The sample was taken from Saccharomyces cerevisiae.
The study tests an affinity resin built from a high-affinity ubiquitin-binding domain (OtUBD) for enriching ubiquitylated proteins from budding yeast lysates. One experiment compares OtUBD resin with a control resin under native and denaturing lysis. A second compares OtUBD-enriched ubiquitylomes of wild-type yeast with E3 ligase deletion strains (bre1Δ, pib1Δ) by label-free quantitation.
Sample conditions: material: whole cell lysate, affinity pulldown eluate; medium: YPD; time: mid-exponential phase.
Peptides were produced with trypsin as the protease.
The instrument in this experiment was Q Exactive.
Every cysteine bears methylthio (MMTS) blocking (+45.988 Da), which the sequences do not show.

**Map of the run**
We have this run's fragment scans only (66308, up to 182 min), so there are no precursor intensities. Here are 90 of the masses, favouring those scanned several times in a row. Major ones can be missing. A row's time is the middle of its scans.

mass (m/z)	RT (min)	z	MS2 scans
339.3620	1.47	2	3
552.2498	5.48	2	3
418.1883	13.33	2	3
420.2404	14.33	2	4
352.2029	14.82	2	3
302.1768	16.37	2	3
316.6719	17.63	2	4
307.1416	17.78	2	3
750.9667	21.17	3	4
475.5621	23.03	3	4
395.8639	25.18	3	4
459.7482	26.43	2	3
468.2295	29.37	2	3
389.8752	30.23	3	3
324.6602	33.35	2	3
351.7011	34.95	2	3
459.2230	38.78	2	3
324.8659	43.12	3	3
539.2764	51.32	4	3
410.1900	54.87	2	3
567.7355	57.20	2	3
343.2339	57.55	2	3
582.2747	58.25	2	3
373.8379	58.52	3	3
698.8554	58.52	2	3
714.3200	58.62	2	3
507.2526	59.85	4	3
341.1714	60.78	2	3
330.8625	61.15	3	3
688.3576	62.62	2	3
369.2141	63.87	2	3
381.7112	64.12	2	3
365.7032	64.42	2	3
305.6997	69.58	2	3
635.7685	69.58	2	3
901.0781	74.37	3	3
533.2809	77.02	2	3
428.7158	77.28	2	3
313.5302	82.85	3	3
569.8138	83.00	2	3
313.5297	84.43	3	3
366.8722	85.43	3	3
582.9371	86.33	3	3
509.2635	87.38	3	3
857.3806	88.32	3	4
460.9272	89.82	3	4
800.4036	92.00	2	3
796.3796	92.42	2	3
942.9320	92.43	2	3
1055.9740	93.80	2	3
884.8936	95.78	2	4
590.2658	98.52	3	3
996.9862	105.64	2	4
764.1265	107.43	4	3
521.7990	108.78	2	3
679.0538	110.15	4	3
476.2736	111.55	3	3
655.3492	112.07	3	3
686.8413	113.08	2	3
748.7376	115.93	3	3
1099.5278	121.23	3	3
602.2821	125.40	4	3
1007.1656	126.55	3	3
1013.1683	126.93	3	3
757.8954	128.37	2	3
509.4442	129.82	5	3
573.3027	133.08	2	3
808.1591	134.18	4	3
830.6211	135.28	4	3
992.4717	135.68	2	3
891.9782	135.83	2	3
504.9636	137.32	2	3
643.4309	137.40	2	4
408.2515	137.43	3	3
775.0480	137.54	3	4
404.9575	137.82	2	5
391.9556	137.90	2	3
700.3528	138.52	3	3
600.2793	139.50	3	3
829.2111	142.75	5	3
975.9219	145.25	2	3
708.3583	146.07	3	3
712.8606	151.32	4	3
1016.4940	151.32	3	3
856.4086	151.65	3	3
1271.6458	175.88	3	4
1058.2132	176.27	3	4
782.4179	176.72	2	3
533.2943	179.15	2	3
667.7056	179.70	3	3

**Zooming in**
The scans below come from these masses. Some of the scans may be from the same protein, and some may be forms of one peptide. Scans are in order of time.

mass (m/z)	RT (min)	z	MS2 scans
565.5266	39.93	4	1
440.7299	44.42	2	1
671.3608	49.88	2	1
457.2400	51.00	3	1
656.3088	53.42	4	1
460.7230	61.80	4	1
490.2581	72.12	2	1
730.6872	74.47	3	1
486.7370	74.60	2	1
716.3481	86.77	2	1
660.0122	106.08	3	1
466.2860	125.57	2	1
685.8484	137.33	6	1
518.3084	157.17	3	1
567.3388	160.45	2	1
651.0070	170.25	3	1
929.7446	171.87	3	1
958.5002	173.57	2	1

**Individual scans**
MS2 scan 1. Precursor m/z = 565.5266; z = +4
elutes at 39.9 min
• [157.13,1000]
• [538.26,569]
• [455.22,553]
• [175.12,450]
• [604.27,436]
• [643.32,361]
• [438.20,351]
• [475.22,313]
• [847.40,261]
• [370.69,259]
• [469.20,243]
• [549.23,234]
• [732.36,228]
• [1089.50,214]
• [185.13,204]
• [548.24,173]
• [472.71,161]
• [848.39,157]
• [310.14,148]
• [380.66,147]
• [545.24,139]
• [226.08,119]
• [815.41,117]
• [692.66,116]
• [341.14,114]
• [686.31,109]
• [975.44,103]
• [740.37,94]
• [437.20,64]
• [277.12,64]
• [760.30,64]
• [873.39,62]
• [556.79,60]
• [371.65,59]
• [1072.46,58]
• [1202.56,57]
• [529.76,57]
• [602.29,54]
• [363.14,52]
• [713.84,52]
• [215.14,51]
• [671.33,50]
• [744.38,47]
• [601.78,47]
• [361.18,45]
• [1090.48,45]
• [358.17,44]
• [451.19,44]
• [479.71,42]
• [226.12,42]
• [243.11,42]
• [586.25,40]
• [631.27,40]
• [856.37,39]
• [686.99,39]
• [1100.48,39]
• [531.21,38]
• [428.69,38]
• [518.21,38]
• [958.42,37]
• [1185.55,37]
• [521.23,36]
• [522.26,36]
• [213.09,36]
Interpreted peaks: 157.13 (a2); 175.12 (y1); 185.13 (b2); 243.11 (internal-NQ); 358.17 (y6-NH3 2+); 361.18 (y3); 472.71 (b8 2+); 475.22 (y4); 479.71 (y8-NH3 2+); 518.21 (internal-ENHH); 545.24 (y9 2+); 548.24 (b5-NH3); 586.25 (y5-H2O); 601.78 (y10 2+); 602.29 (y10 2+ M+1); 604.27 (y5); 713.84 (y12-NH3 2+); 732.36 (y6); 847.40 (y7); 958.42 (y8-NH3); 975.44 (y8); 1072.46 (y9-NH3); 1089.50 (y9); 1185.55 (y10-NH3); 1202.56 (y10)
Likeliest peptide: AIENHHNQLLNQDKENADR [near certain, 99%]

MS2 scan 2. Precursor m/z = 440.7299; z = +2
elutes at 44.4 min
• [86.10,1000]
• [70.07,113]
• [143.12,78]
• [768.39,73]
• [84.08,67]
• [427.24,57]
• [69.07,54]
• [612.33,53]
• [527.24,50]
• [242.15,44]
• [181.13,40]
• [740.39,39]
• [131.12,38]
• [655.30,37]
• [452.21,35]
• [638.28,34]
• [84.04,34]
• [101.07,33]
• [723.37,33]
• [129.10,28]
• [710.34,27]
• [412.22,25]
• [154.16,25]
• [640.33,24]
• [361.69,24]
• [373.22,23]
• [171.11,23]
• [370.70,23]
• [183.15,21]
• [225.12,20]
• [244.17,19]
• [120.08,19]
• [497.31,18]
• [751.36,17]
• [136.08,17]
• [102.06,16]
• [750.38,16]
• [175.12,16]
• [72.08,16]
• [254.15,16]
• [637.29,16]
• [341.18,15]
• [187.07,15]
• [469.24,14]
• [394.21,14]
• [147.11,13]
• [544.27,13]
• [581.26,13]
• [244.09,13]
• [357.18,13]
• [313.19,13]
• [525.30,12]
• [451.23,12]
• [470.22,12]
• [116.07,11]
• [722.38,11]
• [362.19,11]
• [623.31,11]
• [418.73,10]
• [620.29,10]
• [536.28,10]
Interpreted peaks: 70.07 (imm. P); 86.10 (imm. L/I); 136.08 (imm. Y); 143.12 (a2); 171.11 (b2); 175.12 (y1); 373.22 (y3); 412.22 (y7 2+); 536.28 (y4); 623.31 (y5); 710.34 (y6)
Likeliest peptide: GLSSYPTR [near certain, 99%]

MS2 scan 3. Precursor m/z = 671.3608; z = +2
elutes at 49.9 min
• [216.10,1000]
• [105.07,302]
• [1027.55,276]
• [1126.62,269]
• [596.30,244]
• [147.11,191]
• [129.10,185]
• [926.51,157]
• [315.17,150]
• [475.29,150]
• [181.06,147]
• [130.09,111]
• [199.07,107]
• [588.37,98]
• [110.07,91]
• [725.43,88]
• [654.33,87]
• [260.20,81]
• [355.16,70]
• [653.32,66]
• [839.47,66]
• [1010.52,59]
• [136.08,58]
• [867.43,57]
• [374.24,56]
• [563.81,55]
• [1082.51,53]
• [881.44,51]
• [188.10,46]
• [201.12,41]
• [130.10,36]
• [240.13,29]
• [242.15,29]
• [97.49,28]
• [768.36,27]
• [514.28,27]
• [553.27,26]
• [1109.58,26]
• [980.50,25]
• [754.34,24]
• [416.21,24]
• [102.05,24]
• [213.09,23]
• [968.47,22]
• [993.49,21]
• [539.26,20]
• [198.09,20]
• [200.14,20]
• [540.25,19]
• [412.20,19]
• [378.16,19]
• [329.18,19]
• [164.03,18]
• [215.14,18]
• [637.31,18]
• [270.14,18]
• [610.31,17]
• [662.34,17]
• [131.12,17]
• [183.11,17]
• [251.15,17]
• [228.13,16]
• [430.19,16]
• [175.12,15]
Interpreted peaks: 110.07 (imm. H); 129.10 (y1-H2O); 130.09 (y1-NH3); 147.11 (y1); 183.11 (internal-VT-H2O); 188.10 (a2); 198.09 (b2-H2O); 199.07 (b2-NH3); 200.14 (internal-QV-CO); 201.12 (internal-VT); 215.14 (internal-LT); 216.10 (b2); 228.13 (internal-QV); 251.15 (internal-HL); 260.20 (y2); 315.17 (b3); 329.18 (internal-QVT); 374.24 (y3); 416.21 (b4); 475.29 (y4); 514.28 (y9 2+); 563.81 (y10 2+); 588.37 (y5); 662.34 (precursor-H2O 2+); 725.43 (y6); 754.34 (b7); 839.47 (y7); 867.43 (b8); 926.51 (y8); 968.47 (b9); 1010.52 (y9-NH3); 1027.55 (y9); 1082.51 (b10); 1109.58 (y10-NH3); 1126.62 (y10)
Likeliest peptide: SQVTSNHLTNLK [near certain, 99%]

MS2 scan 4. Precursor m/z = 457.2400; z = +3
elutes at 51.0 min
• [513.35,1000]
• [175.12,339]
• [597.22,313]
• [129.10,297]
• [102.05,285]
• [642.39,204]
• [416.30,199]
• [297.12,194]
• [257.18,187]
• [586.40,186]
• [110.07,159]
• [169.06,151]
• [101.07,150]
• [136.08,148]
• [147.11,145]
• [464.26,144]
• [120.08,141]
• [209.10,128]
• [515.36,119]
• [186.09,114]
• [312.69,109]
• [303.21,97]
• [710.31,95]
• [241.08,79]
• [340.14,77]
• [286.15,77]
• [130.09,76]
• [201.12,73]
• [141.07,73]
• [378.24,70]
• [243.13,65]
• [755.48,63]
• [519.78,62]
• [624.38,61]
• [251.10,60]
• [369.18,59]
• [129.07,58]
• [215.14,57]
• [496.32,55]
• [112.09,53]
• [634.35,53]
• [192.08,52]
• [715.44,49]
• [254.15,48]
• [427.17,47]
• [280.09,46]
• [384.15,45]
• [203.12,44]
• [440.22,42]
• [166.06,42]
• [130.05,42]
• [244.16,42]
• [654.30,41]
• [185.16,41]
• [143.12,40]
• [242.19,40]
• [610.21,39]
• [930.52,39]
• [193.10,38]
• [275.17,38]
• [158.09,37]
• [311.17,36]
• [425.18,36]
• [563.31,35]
Interpreted peaks: 101.07 (a1); 102.05 (imm. E); 112.09 (imm. R-NH3); 158.09 (a2); 169.06 (b2-NH3); 175.12 (y1); 186.09 (b2); 215.14 (internal-IE-CO); 242.19 (internal-LK); 243.13 (internal-IE); 257.18 (y4 2+); 286.15 (a3); 297.12 (b3-NH3); 303.21 (y2); 312.69 (y5-H2O 2+); 378.24 (y6 2+); 416.30 (y3); 425.18 (b4-H2O); 464.26 (y8 2+); 496.32 (y4-NH3); 513.35 (y4); 519.78 (y9-H2O 2+); 597.22 (b6-H2O); 624.38 (y5-H2O); 642.39 (y5); 710.31 (b7-H2O); 755.48 (y6)
Likeliest peptide: QGQEGDIEPLKR [near certain, 99%]

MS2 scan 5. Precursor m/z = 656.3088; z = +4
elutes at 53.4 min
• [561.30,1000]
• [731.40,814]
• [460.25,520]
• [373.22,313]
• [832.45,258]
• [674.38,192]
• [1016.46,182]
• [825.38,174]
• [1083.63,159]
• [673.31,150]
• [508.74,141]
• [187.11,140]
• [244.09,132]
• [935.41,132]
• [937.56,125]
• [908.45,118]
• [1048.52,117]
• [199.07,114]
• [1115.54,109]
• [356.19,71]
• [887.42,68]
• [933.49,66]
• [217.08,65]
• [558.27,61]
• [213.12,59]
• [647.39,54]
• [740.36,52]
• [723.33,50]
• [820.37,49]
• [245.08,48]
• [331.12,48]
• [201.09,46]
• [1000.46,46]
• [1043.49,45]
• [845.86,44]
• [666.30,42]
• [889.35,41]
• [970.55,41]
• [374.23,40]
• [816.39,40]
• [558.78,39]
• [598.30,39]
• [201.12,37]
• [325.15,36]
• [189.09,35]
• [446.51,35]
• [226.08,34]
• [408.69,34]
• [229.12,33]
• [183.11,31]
Interpreted peaks: 187.11 (internal-VS); 189.09 (internal-TS); 199.07 (internal-ES-H2O); 201.09 (internal-AE); 201.12 (internal-EV-CO); 217.08 (internal-ES); 226.08 (internal-NE-H2O); 229.12 (internal-EV); 244.09 (internal-NE); 245.08 (internal-ED); 331.12 (internal-NES); 356.19 (y3-NH3); 373.22 (y3); 408.69 (b7 2+); 460.25 (y4); 508.74 (b9 2+); 558.27 (b10 2+); 561.30 (y5); 666.30 (b12 2+); 674.38 (y6); 723.33 (b13 2+); 731.40 (y7); 816.39 (b7); 832.45 (y8); 887.42 (b8); 933.49 (y9); 1016.46 (b9); 1048.52 (y10); 1115.54 (b10)
Likeliest peptide: KKNESNDAEVSENEDTTGLTSPTR [near certain, 99%]

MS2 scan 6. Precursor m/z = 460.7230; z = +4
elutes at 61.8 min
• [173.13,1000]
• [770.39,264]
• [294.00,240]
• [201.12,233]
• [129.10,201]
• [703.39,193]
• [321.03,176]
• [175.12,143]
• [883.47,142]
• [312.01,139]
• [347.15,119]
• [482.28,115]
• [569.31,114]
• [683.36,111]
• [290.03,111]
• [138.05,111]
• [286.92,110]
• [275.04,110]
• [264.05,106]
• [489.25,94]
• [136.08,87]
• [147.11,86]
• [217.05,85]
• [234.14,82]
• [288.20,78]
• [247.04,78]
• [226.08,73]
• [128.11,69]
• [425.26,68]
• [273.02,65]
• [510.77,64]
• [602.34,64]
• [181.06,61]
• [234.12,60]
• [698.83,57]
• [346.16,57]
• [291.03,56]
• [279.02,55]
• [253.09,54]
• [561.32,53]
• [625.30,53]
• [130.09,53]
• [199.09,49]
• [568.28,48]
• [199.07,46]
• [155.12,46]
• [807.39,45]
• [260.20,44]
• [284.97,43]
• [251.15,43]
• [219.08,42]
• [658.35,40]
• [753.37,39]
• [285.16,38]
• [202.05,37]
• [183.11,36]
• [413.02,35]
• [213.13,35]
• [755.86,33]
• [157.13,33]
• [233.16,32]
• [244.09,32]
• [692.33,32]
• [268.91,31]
Interpreted peaks: 173.13 (a2); 175.12 (y1); 183.11 (b2-H2O); 201.12 (b2); 213.13 (y3 2+); 226.08 (internal-EN-H2O); 244.09 (internal-EN); 251.15 (internal-HL); 253.09 (internal-DH); 285.16 (y5 2+); 288.20 (y2); 425.26 (y3); 482.28 (y4); 510.77 (y9 2+); 568.28 (y10 2+); 569.31 (y5); 625.30 (y11 2+); 683.36 (y6); 698.83 (y12 2+); 753.37 (y7-NH3); 755.86 (y13 2+); 770.39 (y7); 883.47 (y8)
Likeliest peptide: TVENFNDHLSNSGHIR [near certain, 99%]

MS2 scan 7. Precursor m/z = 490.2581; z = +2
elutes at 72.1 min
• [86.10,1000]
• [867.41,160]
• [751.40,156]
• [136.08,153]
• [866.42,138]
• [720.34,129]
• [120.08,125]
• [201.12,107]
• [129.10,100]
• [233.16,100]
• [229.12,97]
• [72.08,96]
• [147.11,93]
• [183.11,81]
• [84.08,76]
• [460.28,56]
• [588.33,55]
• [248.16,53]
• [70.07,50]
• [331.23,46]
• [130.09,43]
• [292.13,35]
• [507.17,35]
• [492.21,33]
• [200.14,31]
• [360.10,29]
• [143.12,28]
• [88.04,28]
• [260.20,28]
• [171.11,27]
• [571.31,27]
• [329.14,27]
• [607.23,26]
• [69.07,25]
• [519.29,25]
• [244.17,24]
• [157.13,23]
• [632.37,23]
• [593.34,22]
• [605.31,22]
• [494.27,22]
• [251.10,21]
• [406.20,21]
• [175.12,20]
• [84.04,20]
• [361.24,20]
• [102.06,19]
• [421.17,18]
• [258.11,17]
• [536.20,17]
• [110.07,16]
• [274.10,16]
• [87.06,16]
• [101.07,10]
Interpreted peaks: 84.04 (imm. E-H2O); 84.08 (imm. K-NH3); 86.10 (imm. L/I); 88.04 (imm. D); 101.07 (imm. Q); 102.06 (imm. E); 129.10 (y1-H2O); 130.09 (y1-NH3); 136.08 (imm. Y); 147.11 (y1); 201.12 (a2); 229.12 (b2); 258.11 (internal-QE); 260.20 (y2); 292.13 (internal-YQ); 329.14 (internal-QEA); 331.23 (y3); 421.17 (internal-YQE); 460.28 (y4); 492.21 (internal-YQEA); 536.20 (internal-DYQE); 571.31 (y5-NH3); 588.33 (y5); 751.40 (y6); 866.42 (y7)
Likeliest peptide: LDYQEALK [near certain, 99%]

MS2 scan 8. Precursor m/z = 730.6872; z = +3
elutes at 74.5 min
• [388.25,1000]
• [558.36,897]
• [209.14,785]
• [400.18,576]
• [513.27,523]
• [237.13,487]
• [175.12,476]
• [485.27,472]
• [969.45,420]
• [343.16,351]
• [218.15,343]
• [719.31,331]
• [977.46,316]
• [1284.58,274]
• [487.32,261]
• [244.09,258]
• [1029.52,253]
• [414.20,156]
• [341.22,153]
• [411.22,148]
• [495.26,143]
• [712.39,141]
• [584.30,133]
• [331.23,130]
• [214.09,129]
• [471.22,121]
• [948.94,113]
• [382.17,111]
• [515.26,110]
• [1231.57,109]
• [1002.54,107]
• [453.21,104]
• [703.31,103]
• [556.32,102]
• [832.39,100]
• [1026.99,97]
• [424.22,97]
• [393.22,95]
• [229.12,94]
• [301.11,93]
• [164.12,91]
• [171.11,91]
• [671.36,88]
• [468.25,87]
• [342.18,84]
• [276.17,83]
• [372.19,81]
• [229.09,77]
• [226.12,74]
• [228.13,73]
Interpreted peaks: 175.12 (y1); 209.14 (a2); 237.13 (b2); 393.22 (b4); 453.21 (y3); 719.31 (y5); 832.39 (y6); 948.94 (y15 2+); 969.45 (y7); 977.46 (y16 2+); 1026.99 (y17 2+); 1284.58 (y10)
Likeliest peptide: HVGVTQFHSLDHLHEYDR [near certain, 99%]

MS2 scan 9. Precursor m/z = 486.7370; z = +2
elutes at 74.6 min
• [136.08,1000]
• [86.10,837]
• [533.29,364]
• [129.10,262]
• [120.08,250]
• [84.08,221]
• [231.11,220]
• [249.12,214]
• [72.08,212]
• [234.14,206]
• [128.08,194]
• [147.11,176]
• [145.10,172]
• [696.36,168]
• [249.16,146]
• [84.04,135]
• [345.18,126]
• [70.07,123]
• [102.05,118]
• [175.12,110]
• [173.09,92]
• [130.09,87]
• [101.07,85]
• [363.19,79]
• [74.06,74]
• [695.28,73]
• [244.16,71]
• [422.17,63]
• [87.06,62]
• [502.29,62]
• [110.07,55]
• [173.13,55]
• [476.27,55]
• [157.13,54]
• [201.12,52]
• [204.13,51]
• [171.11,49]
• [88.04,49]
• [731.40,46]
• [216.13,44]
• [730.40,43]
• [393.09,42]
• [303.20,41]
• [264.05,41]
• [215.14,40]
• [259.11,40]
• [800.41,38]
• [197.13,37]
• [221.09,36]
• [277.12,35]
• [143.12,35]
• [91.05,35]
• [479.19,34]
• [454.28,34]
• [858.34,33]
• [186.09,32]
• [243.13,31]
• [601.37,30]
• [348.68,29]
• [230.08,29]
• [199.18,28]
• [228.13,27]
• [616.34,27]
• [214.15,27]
Interpreted peaks: 84.04 (imm. E-H2O); 84.08 (imm. K-NH3); 86.10 (imm. L/I); 102.05 (a1); 120.08 (imm. F); 129.10 (y1-H2O); 130.09 (y1-NH3); 136.08 (imm. Y); 143.12 (internal-GL-CO); 147.11 (y1); 171.11 (internal-GL); 215.14 (internal-LE-CO); 216.13 (y2-H2O); 221.09 (internal-YG); 234.14 (y2); 243.13 (internal-LE); 249.12 (a2); 259.11 (b2-H2O); 277.12 (b2); 345.18 (y3-H2O); 348.68 (y6 2+); 363.19 (y3); 422.17 (b3-H2O); 476.27 (y4); 479.19 (b4-H2O); 533.29 (y5); 696.36 (y6)
Likeliest peptide: EFYGLESK [near certain, 99%]

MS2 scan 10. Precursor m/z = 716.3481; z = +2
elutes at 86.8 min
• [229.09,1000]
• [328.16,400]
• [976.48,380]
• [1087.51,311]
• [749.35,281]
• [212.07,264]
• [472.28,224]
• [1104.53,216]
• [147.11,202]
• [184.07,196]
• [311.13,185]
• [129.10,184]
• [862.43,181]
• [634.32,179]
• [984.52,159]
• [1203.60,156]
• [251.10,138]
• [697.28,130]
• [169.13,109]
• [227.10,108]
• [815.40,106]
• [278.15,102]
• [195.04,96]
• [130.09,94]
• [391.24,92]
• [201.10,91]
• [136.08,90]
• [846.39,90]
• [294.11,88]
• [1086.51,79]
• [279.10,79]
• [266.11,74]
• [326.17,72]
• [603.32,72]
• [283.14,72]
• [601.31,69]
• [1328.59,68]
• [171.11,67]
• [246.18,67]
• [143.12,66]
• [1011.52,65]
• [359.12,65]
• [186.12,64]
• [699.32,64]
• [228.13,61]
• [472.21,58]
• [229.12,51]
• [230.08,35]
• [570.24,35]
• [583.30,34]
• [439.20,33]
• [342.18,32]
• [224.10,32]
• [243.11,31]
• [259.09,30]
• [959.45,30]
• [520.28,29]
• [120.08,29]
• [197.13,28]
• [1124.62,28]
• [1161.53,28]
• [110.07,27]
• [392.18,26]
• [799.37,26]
Interpreted peaks: 129.10 (y1-H2O); 130.09 (y1-NH3); 147.11 (y1); 201.10 (a2); 212.07 (b2-NH3); 228.13 (internal-VQ); 229.09 (b2); 230.08 (internal-DN); 243.11 (internal-QN); 278.15 (y2); 311.13 (b3-NH3); 328.16 (b3); 342.18 (internal-NVQ); 359.12 (internal-DNE); 391.24 (y3); 439.20 (b4-NH3); 520.28 (y4); 634.32 (y5); 749.35 (y6); 862.43 (y7); 959.45 (y8-NH3); 976.48 (y8); 1087.51 (y9-NH3); 1104.53 (y9); 1203.60 (y10)
Likeliest peptide: NNVQNIDNELMK [near certain, 99%]

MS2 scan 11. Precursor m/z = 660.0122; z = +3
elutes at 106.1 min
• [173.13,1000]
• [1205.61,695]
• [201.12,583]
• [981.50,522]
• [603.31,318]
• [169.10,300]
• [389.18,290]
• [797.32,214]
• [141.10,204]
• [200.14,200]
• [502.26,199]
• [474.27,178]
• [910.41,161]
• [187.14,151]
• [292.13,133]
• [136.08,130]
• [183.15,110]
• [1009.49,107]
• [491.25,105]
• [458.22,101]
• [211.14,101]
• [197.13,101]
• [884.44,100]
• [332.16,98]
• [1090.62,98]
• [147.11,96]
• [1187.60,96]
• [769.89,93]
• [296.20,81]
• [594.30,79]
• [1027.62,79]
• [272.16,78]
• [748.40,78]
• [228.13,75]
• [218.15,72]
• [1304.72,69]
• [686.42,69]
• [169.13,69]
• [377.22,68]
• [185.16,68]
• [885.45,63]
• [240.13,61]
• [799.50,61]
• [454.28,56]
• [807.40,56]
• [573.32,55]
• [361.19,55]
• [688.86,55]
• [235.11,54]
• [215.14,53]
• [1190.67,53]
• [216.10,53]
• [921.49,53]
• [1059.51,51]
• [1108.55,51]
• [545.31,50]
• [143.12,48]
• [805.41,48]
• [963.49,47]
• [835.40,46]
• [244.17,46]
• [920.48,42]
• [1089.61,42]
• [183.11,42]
Interpreted peaks: 147.11 (y1); 173.13 (a2); 183.11 (b2-H2O); 201.12 (b2); 454.28 (y4); 491.25 (y9 2+); 884.44 (b8); 963.49 (y9-H2O); 981.50 (y9); 1304.72 (y12)
Likeliest peptide: SITNEEPIIPSVDEHGLK [very likely, 90%]

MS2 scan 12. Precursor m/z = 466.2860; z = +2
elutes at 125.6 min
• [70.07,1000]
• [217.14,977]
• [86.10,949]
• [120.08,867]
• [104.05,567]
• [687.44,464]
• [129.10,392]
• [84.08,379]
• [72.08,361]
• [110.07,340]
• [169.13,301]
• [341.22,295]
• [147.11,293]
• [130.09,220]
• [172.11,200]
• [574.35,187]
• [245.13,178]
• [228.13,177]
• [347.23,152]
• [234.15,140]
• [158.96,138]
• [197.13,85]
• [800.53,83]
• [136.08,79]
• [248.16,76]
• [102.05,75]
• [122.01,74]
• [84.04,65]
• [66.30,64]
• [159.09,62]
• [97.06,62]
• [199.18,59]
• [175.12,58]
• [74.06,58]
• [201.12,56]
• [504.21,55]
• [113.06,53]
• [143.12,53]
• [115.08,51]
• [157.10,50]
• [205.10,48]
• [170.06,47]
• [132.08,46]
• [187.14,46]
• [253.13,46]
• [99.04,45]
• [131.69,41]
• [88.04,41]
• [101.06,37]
Interpreted peaks: 84.08 (imm. K-NH3); 86.10 (imm. L/I); 104.05 (imm. M); 129.10 (y1-H2O); 130.09 (y1-NH3); 147.11 (y1); 201.12 (internal-LS); 217.14 (a2); 228.13 (internal-LN); 234.15 (y2); 245.13 (b2); 341.22 (internal-LLN); 347.23 (y3); 574.35 (y5); 687.44 (y6); 800.53 (y7)
Likeliest peptide: MLLNILSK [near certain, 99%]

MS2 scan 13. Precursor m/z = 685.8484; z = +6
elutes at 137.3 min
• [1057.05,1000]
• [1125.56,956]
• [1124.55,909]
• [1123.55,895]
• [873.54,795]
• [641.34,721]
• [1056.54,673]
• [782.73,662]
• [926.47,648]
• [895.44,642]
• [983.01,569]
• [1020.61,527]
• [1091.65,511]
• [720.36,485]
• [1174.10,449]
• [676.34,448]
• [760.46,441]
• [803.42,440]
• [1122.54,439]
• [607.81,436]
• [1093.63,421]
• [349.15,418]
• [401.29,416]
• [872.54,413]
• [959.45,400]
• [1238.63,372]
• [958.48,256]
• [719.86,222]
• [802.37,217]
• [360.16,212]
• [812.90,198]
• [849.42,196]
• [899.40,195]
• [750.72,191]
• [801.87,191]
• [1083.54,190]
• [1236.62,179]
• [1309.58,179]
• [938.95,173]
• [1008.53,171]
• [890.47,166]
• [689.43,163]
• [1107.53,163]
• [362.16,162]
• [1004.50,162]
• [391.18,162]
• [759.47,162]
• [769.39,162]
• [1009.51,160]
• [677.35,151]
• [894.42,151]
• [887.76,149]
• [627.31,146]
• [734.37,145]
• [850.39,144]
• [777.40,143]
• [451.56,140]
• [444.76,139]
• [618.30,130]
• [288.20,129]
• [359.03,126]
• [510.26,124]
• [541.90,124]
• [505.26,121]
Interpreted peaks: 288.20 (y2); 401.29 (y3); 444.76 (y7 2+); 607.81 (y9 2+); 676.34 (y10 2+); 719.86 (y11 2+); 720.36 (y11 2+ M+1); 769.39 (y12 2+); 782.73 (y19 3+); 812.90 (y13 2+); 849.42 (y21 3+); 887.76 (y22 3+); 895.44 (b8-NH3); 926.47 (y15 2+); 983.01 (y16 2+); 1056.54 (y17 2+); 1057.05 (y17 2+ M+1)
Likeliest peptide: ILLNSNEQTHSPLDAEPHFINLSVSHYYTDRDIIR picked at isotope +2 [likely, 75%] or ILLN[Deamidated]SNEQTHSPLDAEPHFINLSVSHYYTDRDIIR picked at isotope +1 [long shot, 5%] or ILLNSN[Deamidated]EQTHSPLDAEPHFINLSVSHYYTDRDIIR picked at isotope +1 [long shot, 5%]

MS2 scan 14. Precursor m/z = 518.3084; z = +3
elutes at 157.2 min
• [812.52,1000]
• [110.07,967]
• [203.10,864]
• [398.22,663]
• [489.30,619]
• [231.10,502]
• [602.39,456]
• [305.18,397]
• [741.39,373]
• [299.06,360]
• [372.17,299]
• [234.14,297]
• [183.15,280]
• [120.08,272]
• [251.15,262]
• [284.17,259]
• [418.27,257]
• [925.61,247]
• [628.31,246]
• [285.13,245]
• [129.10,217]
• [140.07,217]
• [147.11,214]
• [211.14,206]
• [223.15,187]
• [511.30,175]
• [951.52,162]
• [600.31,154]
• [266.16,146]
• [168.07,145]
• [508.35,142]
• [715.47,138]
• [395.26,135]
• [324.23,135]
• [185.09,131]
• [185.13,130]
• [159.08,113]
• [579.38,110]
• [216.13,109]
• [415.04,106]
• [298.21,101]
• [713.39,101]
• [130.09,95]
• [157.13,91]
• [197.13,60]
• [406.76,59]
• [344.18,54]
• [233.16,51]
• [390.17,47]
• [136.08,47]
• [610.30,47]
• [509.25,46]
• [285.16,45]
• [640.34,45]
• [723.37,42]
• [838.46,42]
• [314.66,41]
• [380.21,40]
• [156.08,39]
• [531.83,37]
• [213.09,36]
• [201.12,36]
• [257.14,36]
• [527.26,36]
Interpreted peaks: 110.07 (imm. H); 120.08 (imm. F); 129.10 (y1-H2O); 130.09 (y1-NH3); 147.11 (y1); 157.13 (internal-IA-CO); 159.08 (internal-AS); 183.15 (internal-LP-CO); 185.13 (internal-IA); 201.12 (y4-NH3 2+); 203.10 (a2); 211.14 (internal-LP); 213.09 (b2-H2O); 216.13 (y2-H2O); 223.15 (internal-HL-CO); 231.10 (b2); 234.14 (y2); 251.15 (internal-HL); 257.14 (internal-FH-CO); 285.13 (internal-FH); 298.21 (internal-LIA); 305.18 (y3); 314.66 (b5 2+); 324.23 (internal-LPL); 344.18 (b3); 395.26 (internal-PLIA); 398.22 (internal-LFH); 406.76 (y8 2+); 418.27 (y4); 489.30 (y5); 508.35 (internal-PLIAL); 511.30 (internal-LFHL); 527.26 (internal-ELFH); 531.83 (y10 2+); 579.38 (internal-PLIALA); 600.31 (a5); 602.39 (y6); 610.30 (b5-H2O); 628.31 (b5); 713.39 (a6); 715.47 (y7); 723.37 (b6-H2O); 741.39 (b6); 812.52 (y8); 925.61 (y9); 951.52 (b8)
Likeliest peptide: TELFHLPLIALASK [near certain, 99%]

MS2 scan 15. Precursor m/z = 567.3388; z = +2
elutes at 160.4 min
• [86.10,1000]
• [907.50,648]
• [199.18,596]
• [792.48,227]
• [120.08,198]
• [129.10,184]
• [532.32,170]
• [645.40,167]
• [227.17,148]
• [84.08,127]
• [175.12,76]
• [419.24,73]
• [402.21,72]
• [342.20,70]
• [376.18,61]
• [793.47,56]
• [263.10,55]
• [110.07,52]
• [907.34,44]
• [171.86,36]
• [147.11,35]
Interpreted peaks: 86.10 (imm. L/I); 120.08 (imm. F); 175.12 (y1); 199.18 (a2); 227.17 (b2); 263.10 (internal-DF); 342.20 (b3); 376.18 (internal-IDF); 402.21 (y3-NH3); 419.24 (y3); 532.32 (y4); 645.40 (y5); 792.48 (y6); 907.50 (y7)
Likeliest peptide: LIDFIIPFR [near certain, 99%]

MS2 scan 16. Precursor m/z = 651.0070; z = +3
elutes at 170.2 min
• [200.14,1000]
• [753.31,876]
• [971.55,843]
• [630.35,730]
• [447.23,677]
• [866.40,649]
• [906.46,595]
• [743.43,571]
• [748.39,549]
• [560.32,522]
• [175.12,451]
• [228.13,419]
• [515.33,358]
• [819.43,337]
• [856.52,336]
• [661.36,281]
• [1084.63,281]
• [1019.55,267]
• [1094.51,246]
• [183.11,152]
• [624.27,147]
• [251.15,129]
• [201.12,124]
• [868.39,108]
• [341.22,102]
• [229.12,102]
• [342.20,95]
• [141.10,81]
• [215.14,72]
Interpreted peaks: 175.12 (y1); 183.11 (internal-LS-H2O); 200.14 (a2); 201.12 (internal-LS); 215.14 (internal-TL); 228.13 (b2); 341.22 (b3); 447.23 (y4); 560.32 (y5); 661.36 (y6); 748.39 (y7); 819.43 (y8); 906.46 (y9); 1019.55 (y10)
Likeliest peptide: NILESCLLLSASTLGNTR [near certain, 99%]

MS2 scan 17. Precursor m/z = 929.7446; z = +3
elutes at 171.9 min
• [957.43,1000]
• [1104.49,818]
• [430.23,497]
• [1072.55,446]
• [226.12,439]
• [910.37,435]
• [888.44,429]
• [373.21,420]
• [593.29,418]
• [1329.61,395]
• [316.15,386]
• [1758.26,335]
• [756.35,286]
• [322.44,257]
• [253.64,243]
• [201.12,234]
Interpreted peaks: 201.12 (b2); 226.12 (internal-PQ); 316.15 (b3); 373.21 (y3); 430.23 (y4); 593.29 (y5); 756.35 (y6); 910.37 (y15-H2O 2+); 957.43 (y8); 1104.49 (y9); 1329.61 (y11)
Likeliest peptide: SLDLFNFLTEECPQFSNYYGPEK [very likely, 90%]

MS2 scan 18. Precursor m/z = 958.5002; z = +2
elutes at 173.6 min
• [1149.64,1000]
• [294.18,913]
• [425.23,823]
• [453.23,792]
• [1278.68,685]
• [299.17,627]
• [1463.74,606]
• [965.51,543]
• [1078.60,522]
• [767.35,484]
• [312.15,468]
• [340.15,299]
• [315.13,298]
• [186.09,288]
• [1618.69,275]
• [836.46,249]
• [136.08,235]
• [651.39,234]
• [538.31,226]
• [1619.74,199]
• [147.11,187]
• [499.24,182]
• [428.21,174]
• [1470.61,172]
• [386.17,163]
Interpreted peaks: 147.11 (y1); 186.09 (internal-GQ); 294.18 (y2); 299.17 (internal-IGQ); 312.15 (a3); 315.13 (internal-GQE); 340.15 (b3); 386.17 (internal-GQEA); 425.23 (y3); 428.21 (internal-IGQE); 453.23 (b4); 538.31 (y4); 651.39 (y5); 767.35 (b7); 836.46 (y7); 965.51 (y8); 1078.60 (y9); 1149.64 (y10); 1278.68 (y11); 1463.74 (y13)
Likeliest peptide: [Gln->pyro-Glu]-QDIIGQEALENALLMFK [very likely, 90%]

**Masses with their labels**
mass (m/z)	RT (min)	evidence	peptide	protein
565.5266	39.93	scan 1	AIENHHNQLLNQDKENADR	UBP2
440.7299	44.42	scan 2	GLSSYPTR	YRF1-6 (or a close relative)
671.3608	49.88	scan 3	SQVTSNHLTNLK	UBP2
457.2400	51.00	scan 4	QGQEGDIEPLKR	UBP2
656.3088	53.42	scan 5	KKNESNDAEVSENEDTTGLTSPTR	UBP2
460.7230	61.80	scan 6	TVENFNDHLSNSGHIR	UBP2
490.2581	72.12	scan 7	LDYQEALK	UBP2
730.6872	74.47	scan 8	HVGVTQFHSLDHLHEYDR	UBP2
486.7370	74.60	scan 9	EFYGLESK	YRF1-6 (or a close relative)
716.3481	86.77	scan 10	NNVQNIDNELMK	UBP2
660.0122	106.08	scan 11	SITNEEPIIPSVDEHGLK	YRF1-6 (or a close relative)
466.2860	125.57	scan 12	MLLNILSK	NOP9
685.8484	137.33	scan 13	ILLNSNEQTHSPLDAEPHFINLSVSHYYTDRDIIR picked at isotope +2 (uncertain)	UBP2
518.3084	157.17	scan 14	TELFHLPLIALASK	YRF1-6 (or a close relative)
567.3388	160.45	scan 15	LIDFIIPFR	CCH1
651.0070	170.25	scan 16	NILESCLLLSASTLGNTR	NOP9
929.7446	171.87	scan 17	SLDLFNFLTEECPQFSNYYGPEK	UBP2
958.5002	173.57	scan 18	[Gln->pyro-Glu]-QDIIGQEALENALLMFK	UBP2

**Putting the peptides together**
- Scans 1, 3, 4, 5, 6, 7, 8, 10, 13, 17 and 18: 11 peptides of Ubiquitin carboxyl-terminal hydrolase 2 (UBP2, Q01476). These scans cover residues 11-29, 197-214, 430-464, 503-519, 547-558, 634-664, 770-785, 897-920, 1158-1169 and 1258-1269 of its 1272 residues.
- Scans 2, 9, 11 and 14: 4 peptides of Y' element ATP-dependent helicase protein 1 copy 6 (YRF1-6, P53819). These scans cover residues 355-372, 881-894, 1056-1063 and 1235-1242 of its 1859 residues. Each could also come from a close relative.
- Scans 12 and 16: 2 peptides of Nucleolar protein 9 (NOP9, P47077). These scans cover residues 459-476 and 546-553 of its 666 residues.